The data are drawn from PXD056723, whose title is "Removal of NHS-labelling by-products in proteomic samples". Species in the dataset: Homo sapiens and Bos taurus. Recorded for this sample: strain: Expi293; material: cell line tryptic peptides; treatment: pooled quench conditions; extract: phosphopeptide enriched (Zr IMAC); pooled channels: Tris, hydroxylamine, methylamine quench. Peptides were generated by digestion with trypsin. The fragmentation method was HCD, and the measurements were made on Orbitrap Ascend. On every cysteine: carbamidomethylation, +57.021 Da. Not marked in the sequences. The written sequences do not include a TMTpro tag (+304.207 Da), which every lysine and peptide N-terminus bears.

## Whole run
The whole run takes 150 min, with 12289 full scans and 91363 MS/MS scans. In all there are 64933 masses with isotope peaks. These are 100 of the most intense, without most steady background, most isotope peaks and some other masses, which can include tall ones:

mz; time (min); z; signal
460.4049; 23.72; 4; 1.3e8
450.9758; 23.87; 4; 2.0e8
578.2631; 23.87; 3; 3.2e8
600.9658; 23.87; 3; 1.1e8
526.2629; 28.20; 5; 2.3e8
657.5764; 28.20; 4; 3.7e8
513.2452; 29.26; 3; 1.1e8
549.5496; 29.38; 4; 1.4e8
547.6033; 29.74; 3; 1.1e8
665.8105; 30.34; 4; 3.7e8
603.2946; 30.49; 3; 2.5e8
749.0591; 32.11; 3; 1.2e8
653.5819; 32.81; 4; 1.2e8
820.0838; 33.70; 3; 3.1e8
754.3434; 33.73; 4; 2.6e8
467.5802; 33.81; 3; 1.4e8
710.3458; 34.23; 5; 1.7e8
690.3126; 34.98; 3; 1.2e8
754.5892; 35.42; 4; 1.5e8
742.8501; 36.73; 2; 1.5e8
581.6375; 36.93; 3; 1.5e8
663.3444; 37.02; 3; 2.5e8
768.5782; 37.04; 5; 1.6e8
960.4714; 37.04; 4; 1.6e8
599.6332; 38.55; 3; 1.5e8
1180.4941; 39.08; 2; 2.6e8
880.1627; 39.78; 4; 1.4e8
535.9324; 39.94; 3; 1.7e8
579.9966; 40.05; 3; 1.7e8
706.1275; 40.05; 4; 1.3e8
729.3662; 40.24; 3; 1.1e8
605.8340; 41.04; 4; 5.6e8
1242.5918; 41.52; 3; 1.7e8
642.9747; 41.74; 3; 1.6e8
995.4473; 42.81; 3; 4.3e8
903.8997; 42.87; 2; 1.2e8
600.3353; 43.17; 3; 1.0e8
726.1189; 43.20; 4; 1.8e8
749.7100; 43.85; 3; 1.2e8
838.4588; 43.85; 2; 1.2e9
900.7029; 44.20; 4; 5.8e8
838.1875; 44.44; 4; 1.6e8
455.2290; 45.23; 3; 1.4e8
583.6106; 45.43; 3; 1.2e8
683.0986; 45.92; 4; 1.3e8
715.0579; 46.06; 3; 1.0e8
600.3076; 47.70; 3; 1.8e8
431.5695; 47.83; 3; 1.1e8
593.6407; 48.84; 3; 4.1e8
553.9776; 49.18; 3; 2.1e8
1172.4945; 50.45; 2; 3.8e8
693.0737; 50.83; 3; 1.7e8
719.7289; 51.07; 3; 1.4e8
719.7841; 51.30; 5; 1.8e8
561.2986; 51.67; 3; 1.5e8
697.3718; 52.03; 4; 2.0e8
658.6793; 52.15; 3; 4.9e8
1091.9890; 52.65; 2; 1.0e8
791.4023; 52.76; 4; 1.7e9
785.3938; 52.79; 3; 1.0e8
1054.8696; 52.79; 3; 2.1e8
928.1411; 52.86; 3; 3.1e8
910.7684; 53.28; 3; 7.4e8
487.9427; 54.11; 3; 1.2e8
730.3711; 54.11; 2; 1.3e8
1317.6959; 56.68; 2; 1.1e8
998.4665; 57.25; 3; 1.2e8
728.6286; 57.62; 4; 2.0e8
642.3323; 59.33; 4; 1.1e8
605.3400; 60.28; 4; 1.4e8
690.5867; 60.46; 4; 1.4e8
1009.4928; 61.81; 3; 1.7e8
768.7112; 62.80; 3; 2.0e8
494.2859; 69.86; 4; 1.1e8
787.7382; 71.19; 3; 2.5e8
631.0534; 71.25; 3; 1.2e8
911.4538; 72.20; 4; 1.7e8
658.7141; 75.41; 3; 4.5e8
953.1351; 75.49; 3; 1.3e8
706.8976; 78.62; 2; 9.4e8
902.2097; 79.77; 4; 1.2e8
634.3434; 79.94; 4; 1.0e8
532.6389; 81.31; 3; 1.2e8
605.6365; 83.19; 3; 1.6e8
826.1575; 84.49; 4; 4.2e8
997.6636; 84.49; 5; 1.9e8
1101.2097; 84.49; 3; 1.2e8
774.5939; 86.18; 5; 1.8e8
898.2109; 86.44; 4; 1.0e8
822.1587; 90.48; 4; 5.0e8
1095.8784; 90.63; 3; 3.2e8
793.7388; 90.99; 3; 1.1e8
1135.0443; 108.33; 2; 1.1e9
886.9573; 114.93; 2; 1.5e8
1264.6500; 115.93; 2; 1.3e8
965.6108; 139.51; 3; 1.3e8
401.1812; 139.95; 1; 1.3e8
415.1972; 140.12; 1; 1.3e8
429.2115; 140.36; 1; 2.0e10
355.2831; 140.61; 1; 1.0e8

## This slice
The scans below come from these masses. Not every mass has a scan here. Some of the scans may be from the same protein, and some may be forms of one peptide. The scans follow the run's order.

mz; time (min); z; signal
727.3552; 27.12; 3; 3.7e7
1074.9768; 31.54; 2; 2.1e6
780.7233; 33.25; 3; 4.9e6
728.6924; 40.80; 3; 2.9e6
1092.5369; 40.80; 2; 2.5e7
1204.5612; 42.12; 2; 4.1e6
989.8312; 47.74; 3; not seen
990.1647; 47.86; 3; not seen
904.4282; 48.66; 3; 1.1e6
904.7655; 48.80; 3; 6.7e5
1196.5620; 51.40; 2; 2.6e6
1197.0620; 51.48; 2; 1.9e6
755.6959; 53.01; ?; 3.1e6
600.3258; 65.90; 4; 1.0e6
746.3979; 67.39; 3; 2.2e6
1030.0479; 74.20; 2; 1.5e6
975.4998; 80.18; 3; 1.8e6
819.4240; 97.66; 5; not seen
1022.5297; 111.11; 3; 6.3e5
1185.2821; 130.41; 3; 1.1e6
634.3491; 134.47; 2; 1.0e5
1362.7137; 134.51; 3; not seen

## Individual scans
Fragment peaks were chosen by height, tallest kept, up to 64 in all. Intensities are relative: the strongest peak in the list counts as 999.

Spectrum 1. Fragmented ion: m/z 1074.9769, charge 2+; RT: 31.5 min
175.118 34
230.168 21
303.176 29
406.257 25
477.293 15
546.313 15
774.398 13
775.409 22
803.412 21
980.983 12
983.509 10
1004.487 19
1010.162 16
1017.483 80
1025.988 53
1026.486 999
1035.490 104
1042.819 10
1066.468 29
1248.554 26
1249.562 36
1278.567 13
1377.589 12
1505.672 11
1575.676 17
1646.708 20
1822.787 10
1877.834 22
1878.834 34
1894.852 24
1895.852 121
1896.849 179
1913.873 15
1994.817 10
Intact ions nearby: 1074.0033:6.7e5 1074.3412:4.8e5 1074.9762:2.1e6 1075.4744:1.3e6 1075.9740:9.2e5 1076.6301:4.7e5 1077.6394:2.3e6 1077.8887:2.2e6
Call: TAS(+79.97)QEGCQELTQEQR
Est. probability: 90%
From: Peroxisomal ATPase PEX1 (PEX1, O43933)
Peaks accounted for:
175.118	y1
303.176	y2
774.398	y6
1248.554	y10
1377.589	y11
1505.672	y12
406.257	b1
477.293	b2
546.313	b3-H3PO4
803.412	b5-H3PO4
1025.988	parent-H3PO4^2
1066.468	parent-NH3^2
1249.562	y10 13C

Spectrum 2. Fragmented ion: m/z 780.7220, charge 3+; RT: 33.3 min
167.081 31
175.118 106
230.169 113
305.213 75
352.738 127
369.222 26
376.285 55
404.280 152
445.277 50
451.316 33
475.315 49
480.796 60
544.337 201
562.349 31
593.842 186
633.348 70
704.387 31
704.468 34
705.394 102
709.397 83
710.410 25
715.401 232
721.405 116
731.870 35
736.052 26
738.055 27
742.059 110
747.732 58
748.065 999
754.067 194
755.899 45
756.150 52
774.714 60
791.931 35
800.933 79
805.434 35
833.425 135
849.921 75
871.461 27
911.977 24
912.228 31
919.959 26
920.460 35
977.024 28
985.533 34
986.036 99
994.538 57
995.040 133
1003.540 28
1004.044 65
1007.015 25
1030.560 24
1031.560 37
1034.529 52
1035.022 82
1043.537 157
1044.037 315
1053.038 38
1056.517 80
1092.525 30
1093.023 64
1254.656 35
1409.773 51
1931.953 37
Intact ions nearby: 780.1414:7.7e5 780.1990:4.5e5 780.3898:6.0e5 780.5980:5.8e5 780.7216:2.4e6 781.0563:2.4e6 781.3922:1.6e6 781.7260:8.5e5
Call: VNDAEPGS(+79.97)PEAPQGKR
Est. probability: 99%
From: ATP-dependent RNA helicase DDX51 (DDX51, Q8N8A6)
Peaks accounted for:
175.118	y1
445.277	y5^2
480.796	y6^2
593.842	y8^2
404.280	b1
633.348	b3
704.387	b4
833.425	b5
1409.773	y11-H3PO4
705.394	y11-H3PO4^2
805.434	y13-H3PO4^2
919.959	y15-H3PO4^2
1056.517	b8-H3PO4
376.285	a1
748.065	parent-H3PO4^3
305.213	cleaved tag
920.460	y15-H3PO4^2 13C

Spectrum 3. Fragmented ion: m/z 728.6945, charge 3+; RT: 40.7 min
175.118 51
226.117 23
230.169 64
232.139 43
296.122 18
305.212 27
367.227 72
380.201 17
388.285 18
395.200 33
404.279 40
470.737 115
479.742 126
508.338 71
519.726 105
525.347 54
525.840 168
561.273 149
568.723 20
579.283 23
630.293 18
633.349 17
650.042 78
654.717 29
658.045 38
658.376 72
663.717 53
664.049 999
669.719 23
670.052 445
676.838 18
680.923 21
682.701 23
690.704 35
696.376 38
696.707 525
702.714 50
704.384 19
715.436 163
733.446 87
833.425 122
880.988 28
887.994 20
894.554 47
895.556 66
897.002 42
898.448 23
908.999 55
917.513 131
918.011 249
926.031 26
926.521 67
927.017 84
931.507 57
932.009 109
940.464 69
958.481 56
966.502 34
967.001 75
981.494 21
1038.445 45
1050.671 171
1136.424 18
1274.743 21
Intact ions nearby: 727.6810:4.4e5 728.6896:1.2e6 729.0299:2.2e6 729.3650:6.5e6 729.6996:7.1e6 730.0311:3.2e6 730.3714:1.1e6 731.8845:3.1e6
Compared with scan 2, this peptide measures about 156.08 Da lighter. Recurring here: scan 2's b1, b3, b4 and b5. Moved by the same mass, divided by the ion's charge: that scan's y5^2 to 367.227 (y4^2 here).
Call: VNDAEPGS(+79.97)PEAPQGK
Est. probability: 90%
From: ATP-dependent RNA helicase DDX51 (DDX51, Q8N8A6)
Peaks accounted for:
508.338	y2
733.446	y4
367.227	y4^2
404.279	b1
633.349	b3
704.384	b4
833.425	b5
715.436	y4-H2O
305.212	cleaved tag

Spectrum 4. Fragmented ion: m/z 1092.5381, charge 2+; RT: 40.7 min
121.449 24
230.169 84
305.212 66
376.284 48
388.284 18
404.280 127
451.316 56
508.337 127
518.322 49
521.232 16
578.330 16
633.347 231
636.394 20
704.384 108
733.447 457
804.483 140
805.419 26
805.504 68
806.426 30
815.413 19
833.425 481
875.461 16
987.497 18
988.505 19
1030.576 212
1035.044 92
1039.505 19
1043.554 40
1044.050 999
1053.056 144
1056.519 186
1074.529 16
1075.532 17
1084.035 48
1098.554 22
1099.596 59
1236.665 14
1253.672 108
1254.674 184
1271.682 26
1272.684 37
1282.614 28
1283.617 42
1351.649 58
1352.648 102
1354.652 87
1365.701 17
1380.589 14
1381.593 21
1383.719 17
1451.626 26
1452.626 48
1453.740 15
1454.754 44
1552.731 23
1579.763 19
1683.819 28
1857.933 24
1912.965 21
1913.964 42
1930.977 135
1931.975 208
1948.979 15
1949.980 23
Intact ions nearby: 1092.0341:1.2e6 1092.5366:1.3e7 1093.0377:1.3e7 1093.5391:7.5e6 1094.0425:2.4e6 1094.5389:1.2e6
The same neutral mass as scan 3, at another charge and at about the same time. The peaks in common include that scan's b1, b3, b4, b5, y2 and y4.
Call: VNDAEPGS(+79.97)PEAPQGK
Est. probability: 99%
From: ATP-dependent RNA helicase DDX51 (DDX51, Q8N8A6)
Peaks accounted for:
451.316	y1
508.337	y2
636.394	y3
733.447	y4
804.483	y5
1030.576	y7
1351.649	y10
404.280	b1
518.322	b2
633.347	b3
704.384	b4
833.425	b5
987.497	b7
1380.589	b10
1451.626	b11
1099.596	y8-H3PO4
1253.672	y10-H3PO4
1453.740	y12-H3PO4
815.413	b5-H2O
1056.519	b8-H3PO4
1282.614	b10-H3PO4
376.284	a1
1043.554	parent-H3PO4^2
305.212	cleaved tag
988.505	b7 13C
1283.617	b10-H3PO4 13C
1381.593	b10 13C

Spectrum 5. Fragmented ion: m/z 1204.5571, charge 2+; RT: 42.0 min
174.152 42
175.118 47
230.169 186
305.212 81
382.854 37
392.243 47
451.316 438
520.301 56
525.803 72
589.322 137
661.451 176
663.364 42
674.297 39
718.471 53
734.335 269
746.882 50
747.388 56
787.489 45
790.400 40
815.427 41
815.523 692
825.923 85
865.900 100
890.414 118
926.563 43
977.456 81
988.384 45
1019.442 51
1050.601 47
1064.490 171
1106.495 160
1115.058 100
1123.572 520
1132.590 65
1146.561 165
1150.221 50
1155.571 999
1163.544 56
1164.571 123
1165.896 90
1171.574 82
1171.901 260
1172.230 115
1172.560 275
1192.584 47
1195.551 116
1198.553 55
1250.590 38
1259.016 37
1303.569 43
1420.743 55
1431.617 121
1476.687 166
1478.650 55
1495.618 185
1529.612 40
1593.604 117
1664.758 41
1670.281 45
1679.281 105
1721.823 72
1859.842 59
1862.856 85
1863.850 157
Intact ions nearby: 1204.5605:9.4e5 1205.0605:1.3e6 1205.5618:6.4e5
Call: SQS(+79.97)GEDESM(+15.99)NQPGPIK
Est. probability: 99%
From: Peroxisomal ATPase PEX1 (PEX1, O43933)
Peaks accounted for:
451.316	y1
661.451	y3
718.471	y4
815.523	y5
1420.743	y10
1721.823	y13
392.243	b1
520.301	b2
988.384	b6
1593.604	b11
926.563	y6-NH3
589.322	b3-H3PO4
890.414	b6-H3PO4
1019.442	b7-H3PO4
1495.618	b11-H3PO4
1859.842	b15-H3PO4
1155.571	parent-H3PO4^2
1172.560	parent-CH4SO^2
1195.551	parent-H2O^2
305.212	cleaved tag

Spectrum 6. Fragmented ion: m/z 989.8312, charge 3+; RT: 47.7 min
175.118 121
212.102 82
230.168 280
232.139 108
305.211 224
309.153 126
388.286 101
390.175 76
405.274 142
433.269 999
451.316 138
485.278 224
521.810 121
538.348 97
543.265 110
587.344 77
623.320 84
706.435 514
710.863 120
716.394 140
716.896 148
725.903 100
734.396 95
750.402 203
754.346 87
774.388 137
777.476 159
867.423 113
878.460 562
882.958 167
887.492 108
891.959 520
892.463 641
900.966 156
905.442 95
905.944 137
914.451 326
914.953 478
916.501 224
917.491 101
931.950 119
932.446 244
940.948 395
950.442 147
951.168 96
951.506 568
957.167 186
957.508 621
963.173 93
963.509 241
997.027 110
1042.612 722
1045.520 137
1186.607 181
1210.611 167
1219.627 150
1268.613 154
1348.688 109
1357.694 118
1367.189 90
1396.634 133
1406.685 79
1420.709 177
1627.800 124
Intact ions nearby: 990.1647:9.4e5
Call: QPGYQPPNPHPGPSS(+79.97)PPAAPASK
Est. probability: 70%
Alternatives: QPGYQPPNPHPGPS(+79.97)SPPAAPASK (confidence 25%)
Too few site-determining ions to place the modification firmly.
From: Ribonuclease P protein subunit p25 (RPP25, Q9BUL9)
Peaks accounted for (top candidate):
451.316	y1
538.348	y2
706.435	y4
777.476	y5
1042.612	y8
521.810	y8^2
774.388	y13^2
1045.520	y18^2
433.269	b1
587.344	b3
750.402	b4
878.460	b5
1186.607	b8
1420.709	b10
710.863	b10^2
957.508	b6-H2O
914.451	b15-H3PO4^2
405.274	a1
957.167	parent-H3PO4^3
212.102	int. PN
309.153	int. PPN
543.265	int. PPNPH
305.211	cleaved tag
914.953	b15-H3PO4^2 13C

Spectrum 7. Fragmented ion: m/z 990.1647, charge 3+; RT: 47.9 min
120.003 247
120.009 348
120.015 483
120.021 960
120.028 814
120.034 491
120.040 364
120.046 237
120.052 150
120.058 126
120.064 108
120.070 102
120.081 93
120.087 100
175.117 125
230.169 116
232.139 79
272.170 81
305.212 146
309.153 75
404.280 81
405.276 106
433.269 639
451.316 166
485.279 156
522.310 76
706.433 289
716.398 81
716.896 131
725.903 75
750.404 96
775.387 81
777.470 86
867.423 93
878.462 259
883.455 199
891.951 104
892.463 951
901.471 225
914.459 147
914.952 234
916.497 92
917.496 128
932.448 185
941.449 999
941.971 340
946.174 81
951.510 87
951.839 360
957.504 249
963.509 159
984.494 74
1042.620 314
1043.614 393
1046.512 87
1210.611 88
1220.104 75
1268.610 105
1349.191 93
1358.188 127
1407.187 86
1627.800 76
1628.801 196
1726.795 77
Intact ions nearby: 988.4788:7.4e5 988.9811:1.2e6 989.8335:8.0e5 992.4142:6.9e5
Call: QPGYQPPNPHPGPSS(+79.97)PPAAPASK via the M+1 peak
Est. probability: 65%
Alternatives: QPGYQPPNPHPGPS(+79.97)SPPAAPASK via the M+1 peak (confidence 20%)
Too few site-determining ions to place the modification firmly.
From: Ribonuclease P protein subunit p25 (RPP25, Q9BUL9)
Peaks accounted for (top candidate):
451.316	y1
706.433	y4
777.470	y5
1042.620	y8
433.269	b1
750.404	b4
878.462	b5
957.504	b6-H2O
914.459	b15-H3PO4^2
405.276	a1
305.212	cleaved tag

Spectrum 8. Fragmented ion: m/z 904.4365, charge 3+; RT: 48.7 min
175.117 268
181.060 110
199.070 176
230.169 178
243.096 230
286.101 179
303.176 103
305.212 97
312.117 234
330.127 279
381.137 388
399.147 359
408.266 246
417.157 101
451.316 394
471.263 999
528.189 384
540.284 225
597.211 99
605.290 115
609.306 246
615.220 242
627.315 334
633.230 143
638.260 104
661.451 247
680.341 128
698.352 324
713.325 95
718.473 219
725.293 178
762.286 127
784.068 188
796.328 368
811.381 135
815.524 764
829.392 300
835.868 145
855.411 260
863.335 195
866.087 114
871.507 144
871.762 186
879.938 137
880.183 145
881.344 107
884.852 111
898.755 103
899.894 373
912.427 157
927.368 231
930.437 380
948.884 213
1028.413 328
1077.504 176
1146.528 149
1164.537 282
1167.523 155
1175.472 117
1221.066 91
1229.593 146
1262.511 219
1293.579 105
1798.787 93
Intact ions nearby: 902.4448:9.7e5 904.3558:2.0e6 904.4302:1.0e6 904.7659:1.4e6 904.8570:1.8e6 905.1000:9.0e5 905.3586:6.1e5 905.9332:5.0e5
Relative to scan 5, the neutral mass is about 303.19 Da heavier. Recurring here: scan 5's y1, y3, y4 and y5.
Call: YRSQS(+79.97)GEDESMNQPGPIK
Est. probability: 70%
Alternatives: YRS(+79.97)QSGEDESMNQPGPIK (confidence 15%); YRSQSGEDES(+79.97)MNQPGPIK (confidence 5%)
Too few site-determining ions to place the modification firmly.
From: Peroxisomal ATPase PEX1 (PEX1, O43933)
Peaks accounted for (top candidate):
451.316	y1
661.451	y3
718.473	y4
815.524	y5
408.266	y5^2
884.852	b12^2
948.884	b13^2
605.290	b8-H3PO4^2
713.325	b10-H3PO4^2
835.868	b12-H3PO4^2
1798.787	b13-H3PO4
899.894	b13-H3PO4^2
898.755	parent-NH3^3
305.212	cleaved tag

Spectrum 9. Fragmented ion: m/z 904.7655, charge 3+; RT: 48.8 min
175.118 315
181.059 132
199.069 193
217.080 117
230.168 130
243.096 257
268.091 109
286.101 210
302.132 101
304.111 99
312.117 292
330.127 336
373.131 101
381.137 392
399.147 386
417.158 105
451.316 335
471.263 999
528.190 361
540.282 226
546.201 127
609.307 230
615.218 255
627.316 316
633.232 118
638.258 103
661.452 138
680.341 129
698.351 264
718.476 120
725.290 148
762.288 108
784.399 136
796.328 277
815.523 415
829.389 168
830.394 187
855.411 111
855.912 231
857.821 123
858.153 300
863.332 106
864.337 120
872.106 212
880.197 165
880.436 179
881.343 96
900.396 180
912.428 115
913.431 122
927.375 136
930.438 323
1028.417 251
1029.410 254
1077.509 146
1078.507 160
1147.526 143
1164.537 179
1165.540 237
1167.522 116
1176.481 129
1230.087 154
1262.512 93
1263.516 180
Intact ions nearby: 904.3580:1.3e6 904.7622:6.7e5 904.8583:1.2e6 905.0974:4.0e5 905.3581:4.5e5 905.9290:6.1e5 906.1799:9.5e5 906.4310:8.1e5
Call: Y(+79.97)RSQSGEDESMNQPGPIK via the M+1 peak
Est. probability: 25%
Alternatives: YRSQSGEDES(+79.97)MNQPGPIK via the M+1 peak (confidence 20%)
Too few site-determining ions to place the modification firmly.
From: Peroxisomal ATPase PEX1 (PEX1, O43933), if the peptide is right
Peaks accounted for (top candidate):
451.316	y1
661.452	y3
718.476	y4
815.523	y5

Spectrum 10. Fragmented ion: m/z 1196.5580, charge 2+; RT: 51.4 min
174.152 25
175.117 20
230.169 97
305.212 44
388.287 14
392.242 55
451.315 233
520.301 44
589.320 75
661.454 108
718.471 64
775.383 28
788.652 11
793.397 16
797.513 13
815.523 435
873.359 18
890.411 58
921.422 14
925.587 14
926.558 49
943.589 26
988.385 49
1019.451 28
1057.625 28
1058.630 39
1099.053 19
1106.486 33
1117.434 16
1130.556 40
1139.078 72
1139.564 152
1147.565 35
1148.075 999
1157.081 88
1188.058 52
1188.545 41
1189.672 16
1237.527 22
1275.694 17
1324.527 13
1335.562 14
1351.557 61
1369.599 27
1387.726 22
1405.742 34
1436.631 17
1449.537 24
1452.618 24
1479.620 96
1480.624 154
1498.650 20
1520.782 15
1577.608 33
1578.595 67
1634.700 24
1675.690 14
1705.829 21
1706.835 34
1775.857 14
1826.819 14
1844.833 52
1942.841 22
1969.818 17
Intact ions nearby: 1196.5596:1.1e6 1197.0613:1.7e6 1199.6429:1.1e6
Relative to scan 5, this peptide measures about 16.00 Da lighter. Recurring here: that scan's b1, b2, b6, y1, y3, y4 and y5. Shifted by that mass: that scan's b11 to 1577.608, y13 to 1705.829.
Call: SQS(+79.97)GEDESMNQPGPIK
Est. probability: 99%
From: Peroxisomal ATPase PEX1 (PEX1, O43933)
Peaks accounted for:
451.315	y1
661.454	y3
718.471	y4
815.523	y5
943.589	y6
1057.625	y7
1275.694	y9
1705.829	y13
392.242	b1
520.301	b2
873.359	b5
988.385	b6
1117.434	b7
1449.537	b10
1577.608	b11
926.558	y6-NH3
1387.726	y10-NH3
589.320	b3-H3PO4
775.383	b5-H3PO4
890.411	b6-H3PO4
1019.451	b7-H3PO4
1106.486	b8-H3PO4
1237.527	b9-H3PO4
1351.557	b10-H3PO4
1479.620	b11-H3PO4
1147.565	parent-H3PO4^2
1188.058	parent-NH3^2
305.212	cleaved tag
1480.624	b11-H3PO4 13C
1706.835	y13 13C

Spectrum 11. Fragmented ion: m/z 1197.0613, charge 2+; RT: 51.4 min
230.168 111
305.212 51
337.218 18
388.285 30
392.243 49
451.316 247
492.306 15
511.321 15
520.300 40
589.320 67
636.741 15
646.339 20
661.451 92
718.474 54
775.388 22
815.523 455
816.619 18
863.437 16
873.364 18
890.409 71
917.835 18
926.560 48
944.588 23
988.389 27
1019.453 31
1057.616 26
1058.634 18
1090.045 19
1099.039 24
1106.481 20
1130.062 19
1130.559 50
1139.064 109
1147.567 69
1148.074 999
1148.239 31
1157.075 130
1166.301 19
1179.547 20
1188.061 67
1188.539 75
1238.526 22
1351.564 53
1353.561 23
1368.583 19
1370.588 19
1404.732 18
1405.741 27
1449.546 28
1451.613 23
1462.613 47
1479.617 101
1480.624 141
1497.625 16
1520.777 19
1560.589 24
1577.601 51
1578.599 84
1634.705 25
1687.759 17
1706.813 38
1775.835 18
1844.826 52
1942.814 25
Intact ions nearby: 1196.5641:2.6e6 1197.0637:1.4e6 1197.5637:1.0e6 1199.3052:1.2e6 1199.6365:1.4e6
Call: SQS(+79.97)GEDESMNQPGPIK via the M+1 peak
Est. probability: 98%
From: Peroxisomal ATPase PEX1 (PEX1, O43933)
Peaks accounted for:
451.316	y1
661.451	y3
718.474	y4
815.523	y5
1057.616	y7
1404.732	y10
392.243	b1
520.300	b2
873.364	b5
988.389	b6
1449.546	b10
1577.601	b11
926.560	y6-NH3
589.320	b3-H3PO4
646.339	b4-H3PO4
775.388	b5-H3PO4
890.409	b6-H3PO4
1019.453	b7-H3PO4
1106.481	b8-H3PO4
1351.564	b10-H3PO4
1479.617	b11-H3PO4
1560.589	b11-NH3
492.306	a2
1147.567	parent-H3PO4^2
1188.061	parent-NH3^2
305.212	cleaved tag
1148.074	parent-H3PO4^2 13C
1405.741	y10 13C
1480.624	b11-H3PO4 13C
1578.599	b11 13C

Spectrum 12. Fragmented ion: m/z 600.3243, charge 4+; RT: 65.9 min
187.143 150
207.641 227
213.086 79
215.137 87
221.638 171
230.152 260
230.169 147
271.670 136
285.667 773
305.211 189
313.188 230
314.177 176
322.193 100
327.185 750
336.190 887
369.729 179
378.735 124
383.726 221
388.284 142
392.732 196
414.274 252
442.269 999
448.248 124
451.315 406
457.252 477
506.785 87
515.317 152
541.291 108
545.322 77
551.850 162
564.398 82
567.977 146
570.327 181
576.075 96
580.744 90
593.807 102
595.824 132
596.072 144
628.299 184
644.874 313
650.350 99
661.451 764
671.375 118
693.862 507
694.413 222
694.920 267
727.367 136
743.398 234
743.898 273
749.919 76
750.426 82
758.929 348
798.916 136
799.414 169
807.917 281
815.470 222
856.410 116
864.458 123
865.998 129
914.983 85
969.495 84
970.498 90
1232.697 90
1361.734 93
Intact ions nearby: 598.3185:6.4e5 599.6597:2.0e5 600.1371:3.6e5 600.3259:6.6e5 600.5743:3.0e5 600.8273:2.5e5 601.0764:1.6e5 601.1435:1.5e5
Call: HQTLEVSLSRDS(+79.97)PLK
Est. probability: 85%
Alternatives: HQTLEVSLS(+79.97)RDSPLK (confidence 10%)
Too few site-determining ions to place the modification firmly.
From: NFATC2-interacting protein (NFATC2IP, Q8NCF5)
Peaks accounted for (top candidate):
451.315	y1
564.398	y2
661.451	y3
593.807	y7^2
650.350	y8^2
693.862	y9^2
743.398	y10^2
807.917	y11^2
864.458	y12^2
914.983	y13^2
442.269	b1
221.638	b1^2
570.327	b2
285.667	b2^2
671.375	b3
336.190	b3^2
392.732	b4^2
457.252	b5^2
506.785	b6^2
541.291	y6-H2O^2
644.874	y9-H3PO4^2
694.413	y10-H3PO4^2
758.929	y11-H3PO4^2
798.916	y11-H2O^2
815.470	y12-H3PO4^2
865.998	y13-H3PO4^2
970.498	y14-NH3^2
327.185	b3-H2O^2
383.726	b4-H2O^2
448.248	b5-H2O^2
414.274	a1
595.824	parent-H2O^4
596.072	parent-NH3^4
187.143	int. TL-CO
215.137	int. TL
305.211	cleaved tag
694.920	y10-H3PO4^2 13C
743.898	y10^2 13C
799.414	y11-H2O^2 13C

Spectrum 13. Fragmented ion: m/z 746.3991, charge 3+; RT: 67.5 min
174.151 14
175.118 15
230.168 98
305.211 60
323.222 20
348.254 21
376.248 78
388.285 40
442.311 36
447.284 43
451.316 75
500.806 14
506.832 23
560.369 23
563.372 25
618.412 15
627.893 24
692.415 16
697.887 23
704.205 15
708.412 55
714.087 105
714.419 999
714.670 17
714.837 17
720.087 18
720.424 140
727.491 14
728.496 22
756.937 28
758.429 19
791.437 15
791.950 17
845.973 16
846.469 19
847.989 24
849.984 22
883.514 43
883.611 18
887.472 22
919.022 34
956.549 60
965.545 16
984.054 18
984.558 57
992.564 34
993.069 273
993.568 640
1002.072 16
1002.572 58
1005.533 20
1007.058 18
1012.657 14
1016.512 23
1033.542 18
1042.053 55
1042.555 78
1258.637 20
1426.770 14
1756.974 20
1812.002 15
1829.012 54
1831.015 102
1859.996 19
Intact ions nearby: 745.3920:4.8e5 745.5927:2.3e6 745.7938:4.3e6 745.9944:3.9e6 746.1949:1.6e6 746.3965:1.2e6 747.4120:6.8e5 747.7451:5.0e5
Call: none found

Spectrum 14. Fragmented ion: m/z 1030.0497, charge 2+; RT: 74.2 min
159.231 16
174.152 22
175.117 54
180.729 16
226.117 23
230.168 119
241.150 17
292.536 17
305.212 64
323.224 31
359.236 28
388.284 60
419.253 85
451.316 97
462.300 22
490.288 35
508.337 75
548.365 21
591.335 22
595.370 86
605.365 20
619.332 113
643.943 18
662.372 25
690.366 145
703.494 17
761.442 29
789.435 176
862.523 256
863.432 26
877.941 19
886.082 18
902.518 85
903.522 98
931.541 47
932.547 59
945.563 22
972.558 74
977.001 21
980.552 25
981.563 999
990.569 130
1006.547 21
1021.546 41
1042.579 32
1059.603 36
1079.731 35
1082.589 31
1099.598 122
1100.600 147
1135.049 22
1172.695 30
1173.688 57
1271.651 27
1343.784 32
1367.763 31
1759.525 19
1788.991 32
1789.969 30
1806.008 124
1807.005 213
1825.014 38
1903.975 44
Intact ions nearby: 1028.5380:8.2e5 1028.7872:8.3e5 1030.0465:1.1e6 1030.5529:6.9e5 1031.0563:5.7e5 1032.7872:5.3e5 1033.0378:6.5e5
Call: NAEAVLQS(+79.97)PGLSGK
Est. probability: 99%
From: Protein flightless-1 homolog (FLII, Q13045)
Peaks accounted for:
451.316	y1
508.337	y2
595.370	y3
862.523	y6
419.253	b1
490.288	b2
619.332	b3
690.366	b4
789.435	b5
902.518	b6
931.541	y7-H3PO4
1059.603	y8-H3PO4
1172.695	y9-H3PO4
1099.598	b8-H3PO4
462.300	a2
591.335	a3
662.372	a4
761.442	a5
305.212	cleaved tag
1100.600	b8-H3PO4 13C

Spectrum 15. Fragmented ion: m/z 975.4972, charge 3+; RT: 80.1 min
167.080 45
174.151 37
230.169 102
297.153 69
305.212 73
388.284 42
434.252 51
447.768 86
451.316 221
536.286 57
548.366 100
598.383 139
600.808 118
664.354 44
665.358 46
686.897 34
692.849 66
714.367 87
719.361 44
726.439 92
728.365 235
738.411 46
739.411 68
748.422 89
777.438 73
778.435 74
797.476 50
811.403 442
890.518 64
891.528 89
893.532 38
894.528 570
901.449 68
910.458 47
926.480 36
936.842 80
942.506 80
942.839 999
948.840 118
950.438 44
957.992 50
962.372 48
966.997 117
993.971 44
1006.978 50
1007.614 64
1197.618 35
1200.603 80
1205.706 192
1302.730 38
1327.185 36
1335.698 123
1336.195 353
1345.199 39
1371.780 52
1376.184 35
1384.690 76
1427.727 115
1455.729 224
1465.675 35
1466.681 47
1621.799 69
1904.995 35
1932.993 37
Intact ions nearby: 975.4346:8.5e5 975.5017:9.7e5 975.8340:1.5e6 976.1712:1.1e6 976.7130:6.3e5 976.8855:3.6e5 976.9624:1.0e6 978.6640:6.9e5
Call: EASRPPEEPSAPS(+79.97)PTLPAQFK
Est. probability: 99%
From: Negative elongation factor A (NELFA, Q9H3P2)
Peaks accounted for:
451.316	y1
598.383	y2
726.439	y3
797.476	y4
894.528	y5
447.768	y5^2
1007.614	y6
1205.706	y8
434.252	b1
748.422	b4
536.286	b7^2
1200.603	b8
600.808	b8^2
1384.690	b10
692.849	b10^2
1455.729	b11
728.365	b11^2
1371.780	y10-H3PO4
719.361	b11-H2O^2
1621.799	b13-H3PO4
811.403	b13-H3PO4^2
910.458	b15-H3PO4^2
950.438	b15-H2O^2
1932.993	b16-H3PO4
966.997	b16-H3PO4^2
1006.978	b16-H2O^2
1427.727	a11
942.839	parent-H3PO4^3
297.153	int. PAQ
305.212	cleaved tag

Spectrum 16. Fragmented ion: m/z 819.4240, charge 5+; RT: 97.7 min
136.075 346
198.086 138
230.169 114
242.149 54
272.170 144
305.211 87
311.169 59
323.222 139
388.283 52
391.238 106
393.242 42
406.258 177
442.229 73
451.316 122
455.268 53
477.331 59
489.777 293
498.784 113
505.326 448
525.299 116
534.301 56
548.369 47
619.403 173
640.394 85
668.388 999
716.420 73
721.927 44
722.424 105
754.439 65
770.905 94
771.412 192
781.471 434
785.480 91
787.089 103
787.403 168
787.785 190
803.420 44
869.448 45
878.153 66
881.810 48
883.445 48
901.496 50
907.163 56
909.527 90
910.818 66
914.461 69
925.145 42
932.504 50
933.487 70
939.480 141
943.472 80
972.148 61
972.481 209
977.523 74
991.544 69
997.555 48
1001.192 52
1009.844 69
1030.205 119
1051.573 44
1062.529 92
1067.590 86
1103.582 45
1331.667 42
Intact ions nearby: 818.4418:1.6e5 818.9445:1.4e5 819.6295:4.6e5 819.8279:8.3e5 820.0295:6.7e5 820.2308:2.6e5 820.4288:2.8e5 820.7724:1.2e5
Call: YLSIPAVFFLRSVPCDLDVEGTACPNPFSYVPR via the M+2 peak
Est. probability: 55%
From: glucuronosyltransferase (UGT1A6, A0AAA9T4Q6, Bos taurus), if the peptide is right
Peaks accounted for:
272.170	y2
534.301	y4
311.169	y5^2
668.388	b3
781.471	b4
640.394	a3
136.075	immonium Y
305.211	cleaved tag

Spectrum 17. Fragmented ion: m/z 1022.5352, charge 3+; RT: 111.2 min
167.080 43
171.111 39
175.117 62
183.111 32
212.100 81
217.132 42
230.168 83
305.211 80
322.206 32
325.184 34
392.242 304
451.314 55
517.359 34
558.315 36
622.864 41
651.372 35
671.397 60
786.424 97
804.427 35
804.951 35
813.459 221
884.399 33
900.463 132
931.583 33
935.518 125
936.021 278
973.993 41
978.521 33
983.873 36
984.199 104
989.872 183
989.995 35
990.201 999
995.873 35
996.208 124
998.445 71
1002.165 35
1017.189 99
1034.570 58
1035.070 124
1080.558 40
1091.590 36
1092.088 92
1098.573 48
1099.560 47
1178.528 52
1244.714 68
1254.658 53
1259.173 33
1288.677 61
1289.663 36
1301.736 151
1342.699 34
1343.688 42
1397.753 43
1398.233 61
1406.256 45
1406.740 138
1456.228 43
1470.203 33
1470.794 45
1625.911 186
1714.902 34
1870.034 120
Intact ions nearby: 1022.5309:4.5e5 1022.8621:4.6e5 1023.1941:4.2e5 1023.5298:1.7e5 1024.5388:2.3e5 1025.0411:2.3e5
Call: SPS(+79.97)LDNPTPFPNLGPSENPLKR
Est. probability: 98%
From: Interferon regulatory factor 3 (IRF3, Q14653)
Peaks accounted for:
175.117	y1
931.583	y5
1244.714	y8
622.864	y8^2
1301.736	y9
651.372	y9^2
1625.911	y12
813.459	y12^2
1870.034	y14
935.518	y14^2
1034.570	y16^2
1091.590	y17^2
392.242	b1
884.399	b5
998.445	b6
804.951	y12-NH3^2
1288.677	y21-H3PO4^2
558.315	b3-H3PO4
671.397	b4-H3PO4
786.424	b5-H3PO4
900.463	b6-H3PO4
1098.573	b8-H3PO4
1178.528	b8-H2O
989.872	parent-H3PO4^3
171.111	int. LG
212.100	int. NP
325.184	int. PNL
305.211	cleaved tag
936.021	y14^2 13C
1035.070	y16^2 13C
1092.088	y17^2 13C

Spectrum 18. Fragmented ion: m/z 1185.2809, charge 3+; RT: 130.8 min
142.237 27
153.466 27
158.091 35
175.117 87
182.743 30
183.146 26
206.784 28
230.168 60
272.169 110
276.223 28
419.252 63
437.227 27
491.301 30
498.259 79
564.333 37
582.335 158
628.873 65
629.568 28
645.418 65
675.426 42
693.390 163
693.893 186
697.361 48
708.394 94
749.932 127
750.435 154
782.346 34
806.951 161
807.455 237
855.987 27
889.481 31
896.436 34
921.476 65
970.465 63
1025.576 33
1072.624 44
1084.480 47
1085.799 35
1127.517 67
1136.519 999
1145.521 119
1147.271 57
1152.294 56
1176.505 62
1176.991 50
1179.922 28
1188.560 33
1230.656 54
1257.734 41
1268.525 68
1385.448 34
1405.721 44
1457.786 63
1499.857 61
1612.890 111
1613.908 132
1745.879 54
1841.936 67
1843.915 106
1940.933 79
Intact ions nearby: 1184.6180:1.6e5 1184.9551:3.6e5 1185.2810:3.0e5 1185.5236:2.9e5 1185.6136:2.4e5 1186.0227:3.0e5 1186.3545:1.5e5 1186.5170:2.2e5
Call: not identified

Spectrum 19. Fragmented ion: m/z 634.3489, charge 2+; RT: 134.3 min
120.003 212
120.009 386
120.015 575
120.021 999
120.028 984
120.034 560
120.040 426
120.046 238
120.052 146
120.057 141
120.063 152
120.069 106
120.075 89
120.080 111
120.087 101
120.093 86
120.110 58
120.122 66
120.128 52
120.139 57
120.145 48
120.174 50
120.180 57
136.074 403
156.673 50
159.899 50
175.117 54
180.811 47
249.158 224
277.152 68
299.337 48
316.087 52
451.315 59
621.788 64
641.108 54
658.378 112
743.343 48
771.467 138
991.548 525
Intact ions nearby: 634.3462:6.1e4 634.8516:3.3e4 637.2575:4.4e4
Call: M(+15.99)ASELLQR
Est. probability: 35%
From: glucuronosyltransferase (UGT1A6, A0AAA9T4Q6, Bos taurus), if the peptide is right
Peaks accounted for:
175.117	y1
658.378	y5

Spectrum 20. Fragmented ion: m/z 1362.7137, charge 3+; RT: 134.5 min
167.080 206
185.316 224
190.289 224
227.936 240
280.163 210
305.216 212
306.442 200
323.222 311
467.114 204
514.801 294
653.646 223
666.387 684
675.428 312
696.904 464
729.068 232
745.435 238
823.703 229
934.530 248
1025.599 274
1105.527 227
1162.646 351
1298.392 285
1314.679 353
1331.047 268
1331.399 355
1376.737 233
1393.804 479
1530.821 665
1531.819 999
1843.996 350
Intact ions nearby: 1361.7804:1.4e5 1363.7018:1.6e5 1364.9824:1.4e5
Call: unidentified

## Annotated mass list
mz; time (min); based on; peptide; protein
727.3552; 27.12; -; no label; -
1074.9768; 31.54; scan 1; TAS(+79.97)QEGCQELTQEQR; PEX1
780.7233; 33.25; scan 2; VNDAEPGS(+79.97)PEAPQGKR; DDX51
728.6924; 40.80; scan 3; VNDAEPGS(+79.97)PEAPQGK; DDX51
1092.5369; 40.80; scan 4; VNDAEPGS(+79.97)PEAPQGK; DDX51
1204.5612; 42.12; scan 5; SQS(+79.97)GEDESM(+15.99)NQPGPIK; PEX1
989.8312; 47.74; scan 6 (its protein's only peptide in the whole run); QPGYQPPNPHPGPSS(+79.97)PPAAPASK (site uncertain); RPP25 (rests on one peptide)
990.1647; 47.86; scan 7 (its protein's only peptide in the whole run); QPGYQPPNPHPGPSS(+79.97)PPAAPASK via the M+1 peak (site uncertain); RPP25 (rests on one peptide)
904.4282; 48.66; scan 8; YRSQS(+79.97)GEDESMNQPGPIK (site uncertain); PEX1
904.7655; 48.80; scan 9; Y(+79.97)RSQSGEDESMNQPGPIK via the M+1 peak (only a guess); PEX1, if the peptide is right
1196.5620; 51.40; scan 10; SQS(+79.97)GEDESMNQPGPIK; PEX1
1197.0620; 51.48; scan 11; SQS(+79.97)GEDESMNQPGPIK via the M+1 peak; PEX1
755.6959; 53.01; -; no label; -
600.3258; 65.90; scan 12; HQTLEVSLSRDS(+79.97)PLK (site uncertain); NFATC2IP
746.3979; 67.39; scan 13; no label; -
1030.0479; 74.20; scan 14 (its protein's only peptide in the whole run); NAEAVLQS(+79.97)PGLSGK; FLII (rests on one peptide)
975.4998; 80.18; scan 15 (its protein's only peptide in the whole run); EASRPPEEPSAPS(+79.97)PTLPAQFK; NELFA (rests on one peptide)
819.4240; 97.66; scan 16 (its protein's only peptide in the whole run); YLSIPAVFFLRSVPCDLDVEGTACPNPFSYVPR via the M+2 peak (uncertain); UGT1A6, if the peptide is right (rests on one peptide)
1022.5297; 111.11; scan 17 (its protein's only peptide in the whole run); SPS(+79.97)LDNPTPFPNLGPSENPLKR; IRF3 (rests on one peptide)
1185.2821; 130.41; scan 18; no label; -
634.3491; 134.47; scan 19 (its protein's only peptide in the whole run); M(+15.99)ASELLQR (only a guess); UGT1A6, if the peptide is right (rests on one peptide)
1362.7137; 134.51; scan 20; no label; -

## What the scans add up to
- Scans 1, 5, 8, 10 and 11: 3 peptides of Peroxisomal ATPase PEX1 (PEX1, O43933). These scans cover residues 1179-1193 and 1207-1224 of its 1283 residues. Scan 9 may belong here too.
- Scans 2, 3 and 4: 2 peptides of ATP-dependent RNA helicase DDX51 (DDX51, Q8N8A6). These scans cover residues 76-91 of its 666 residues.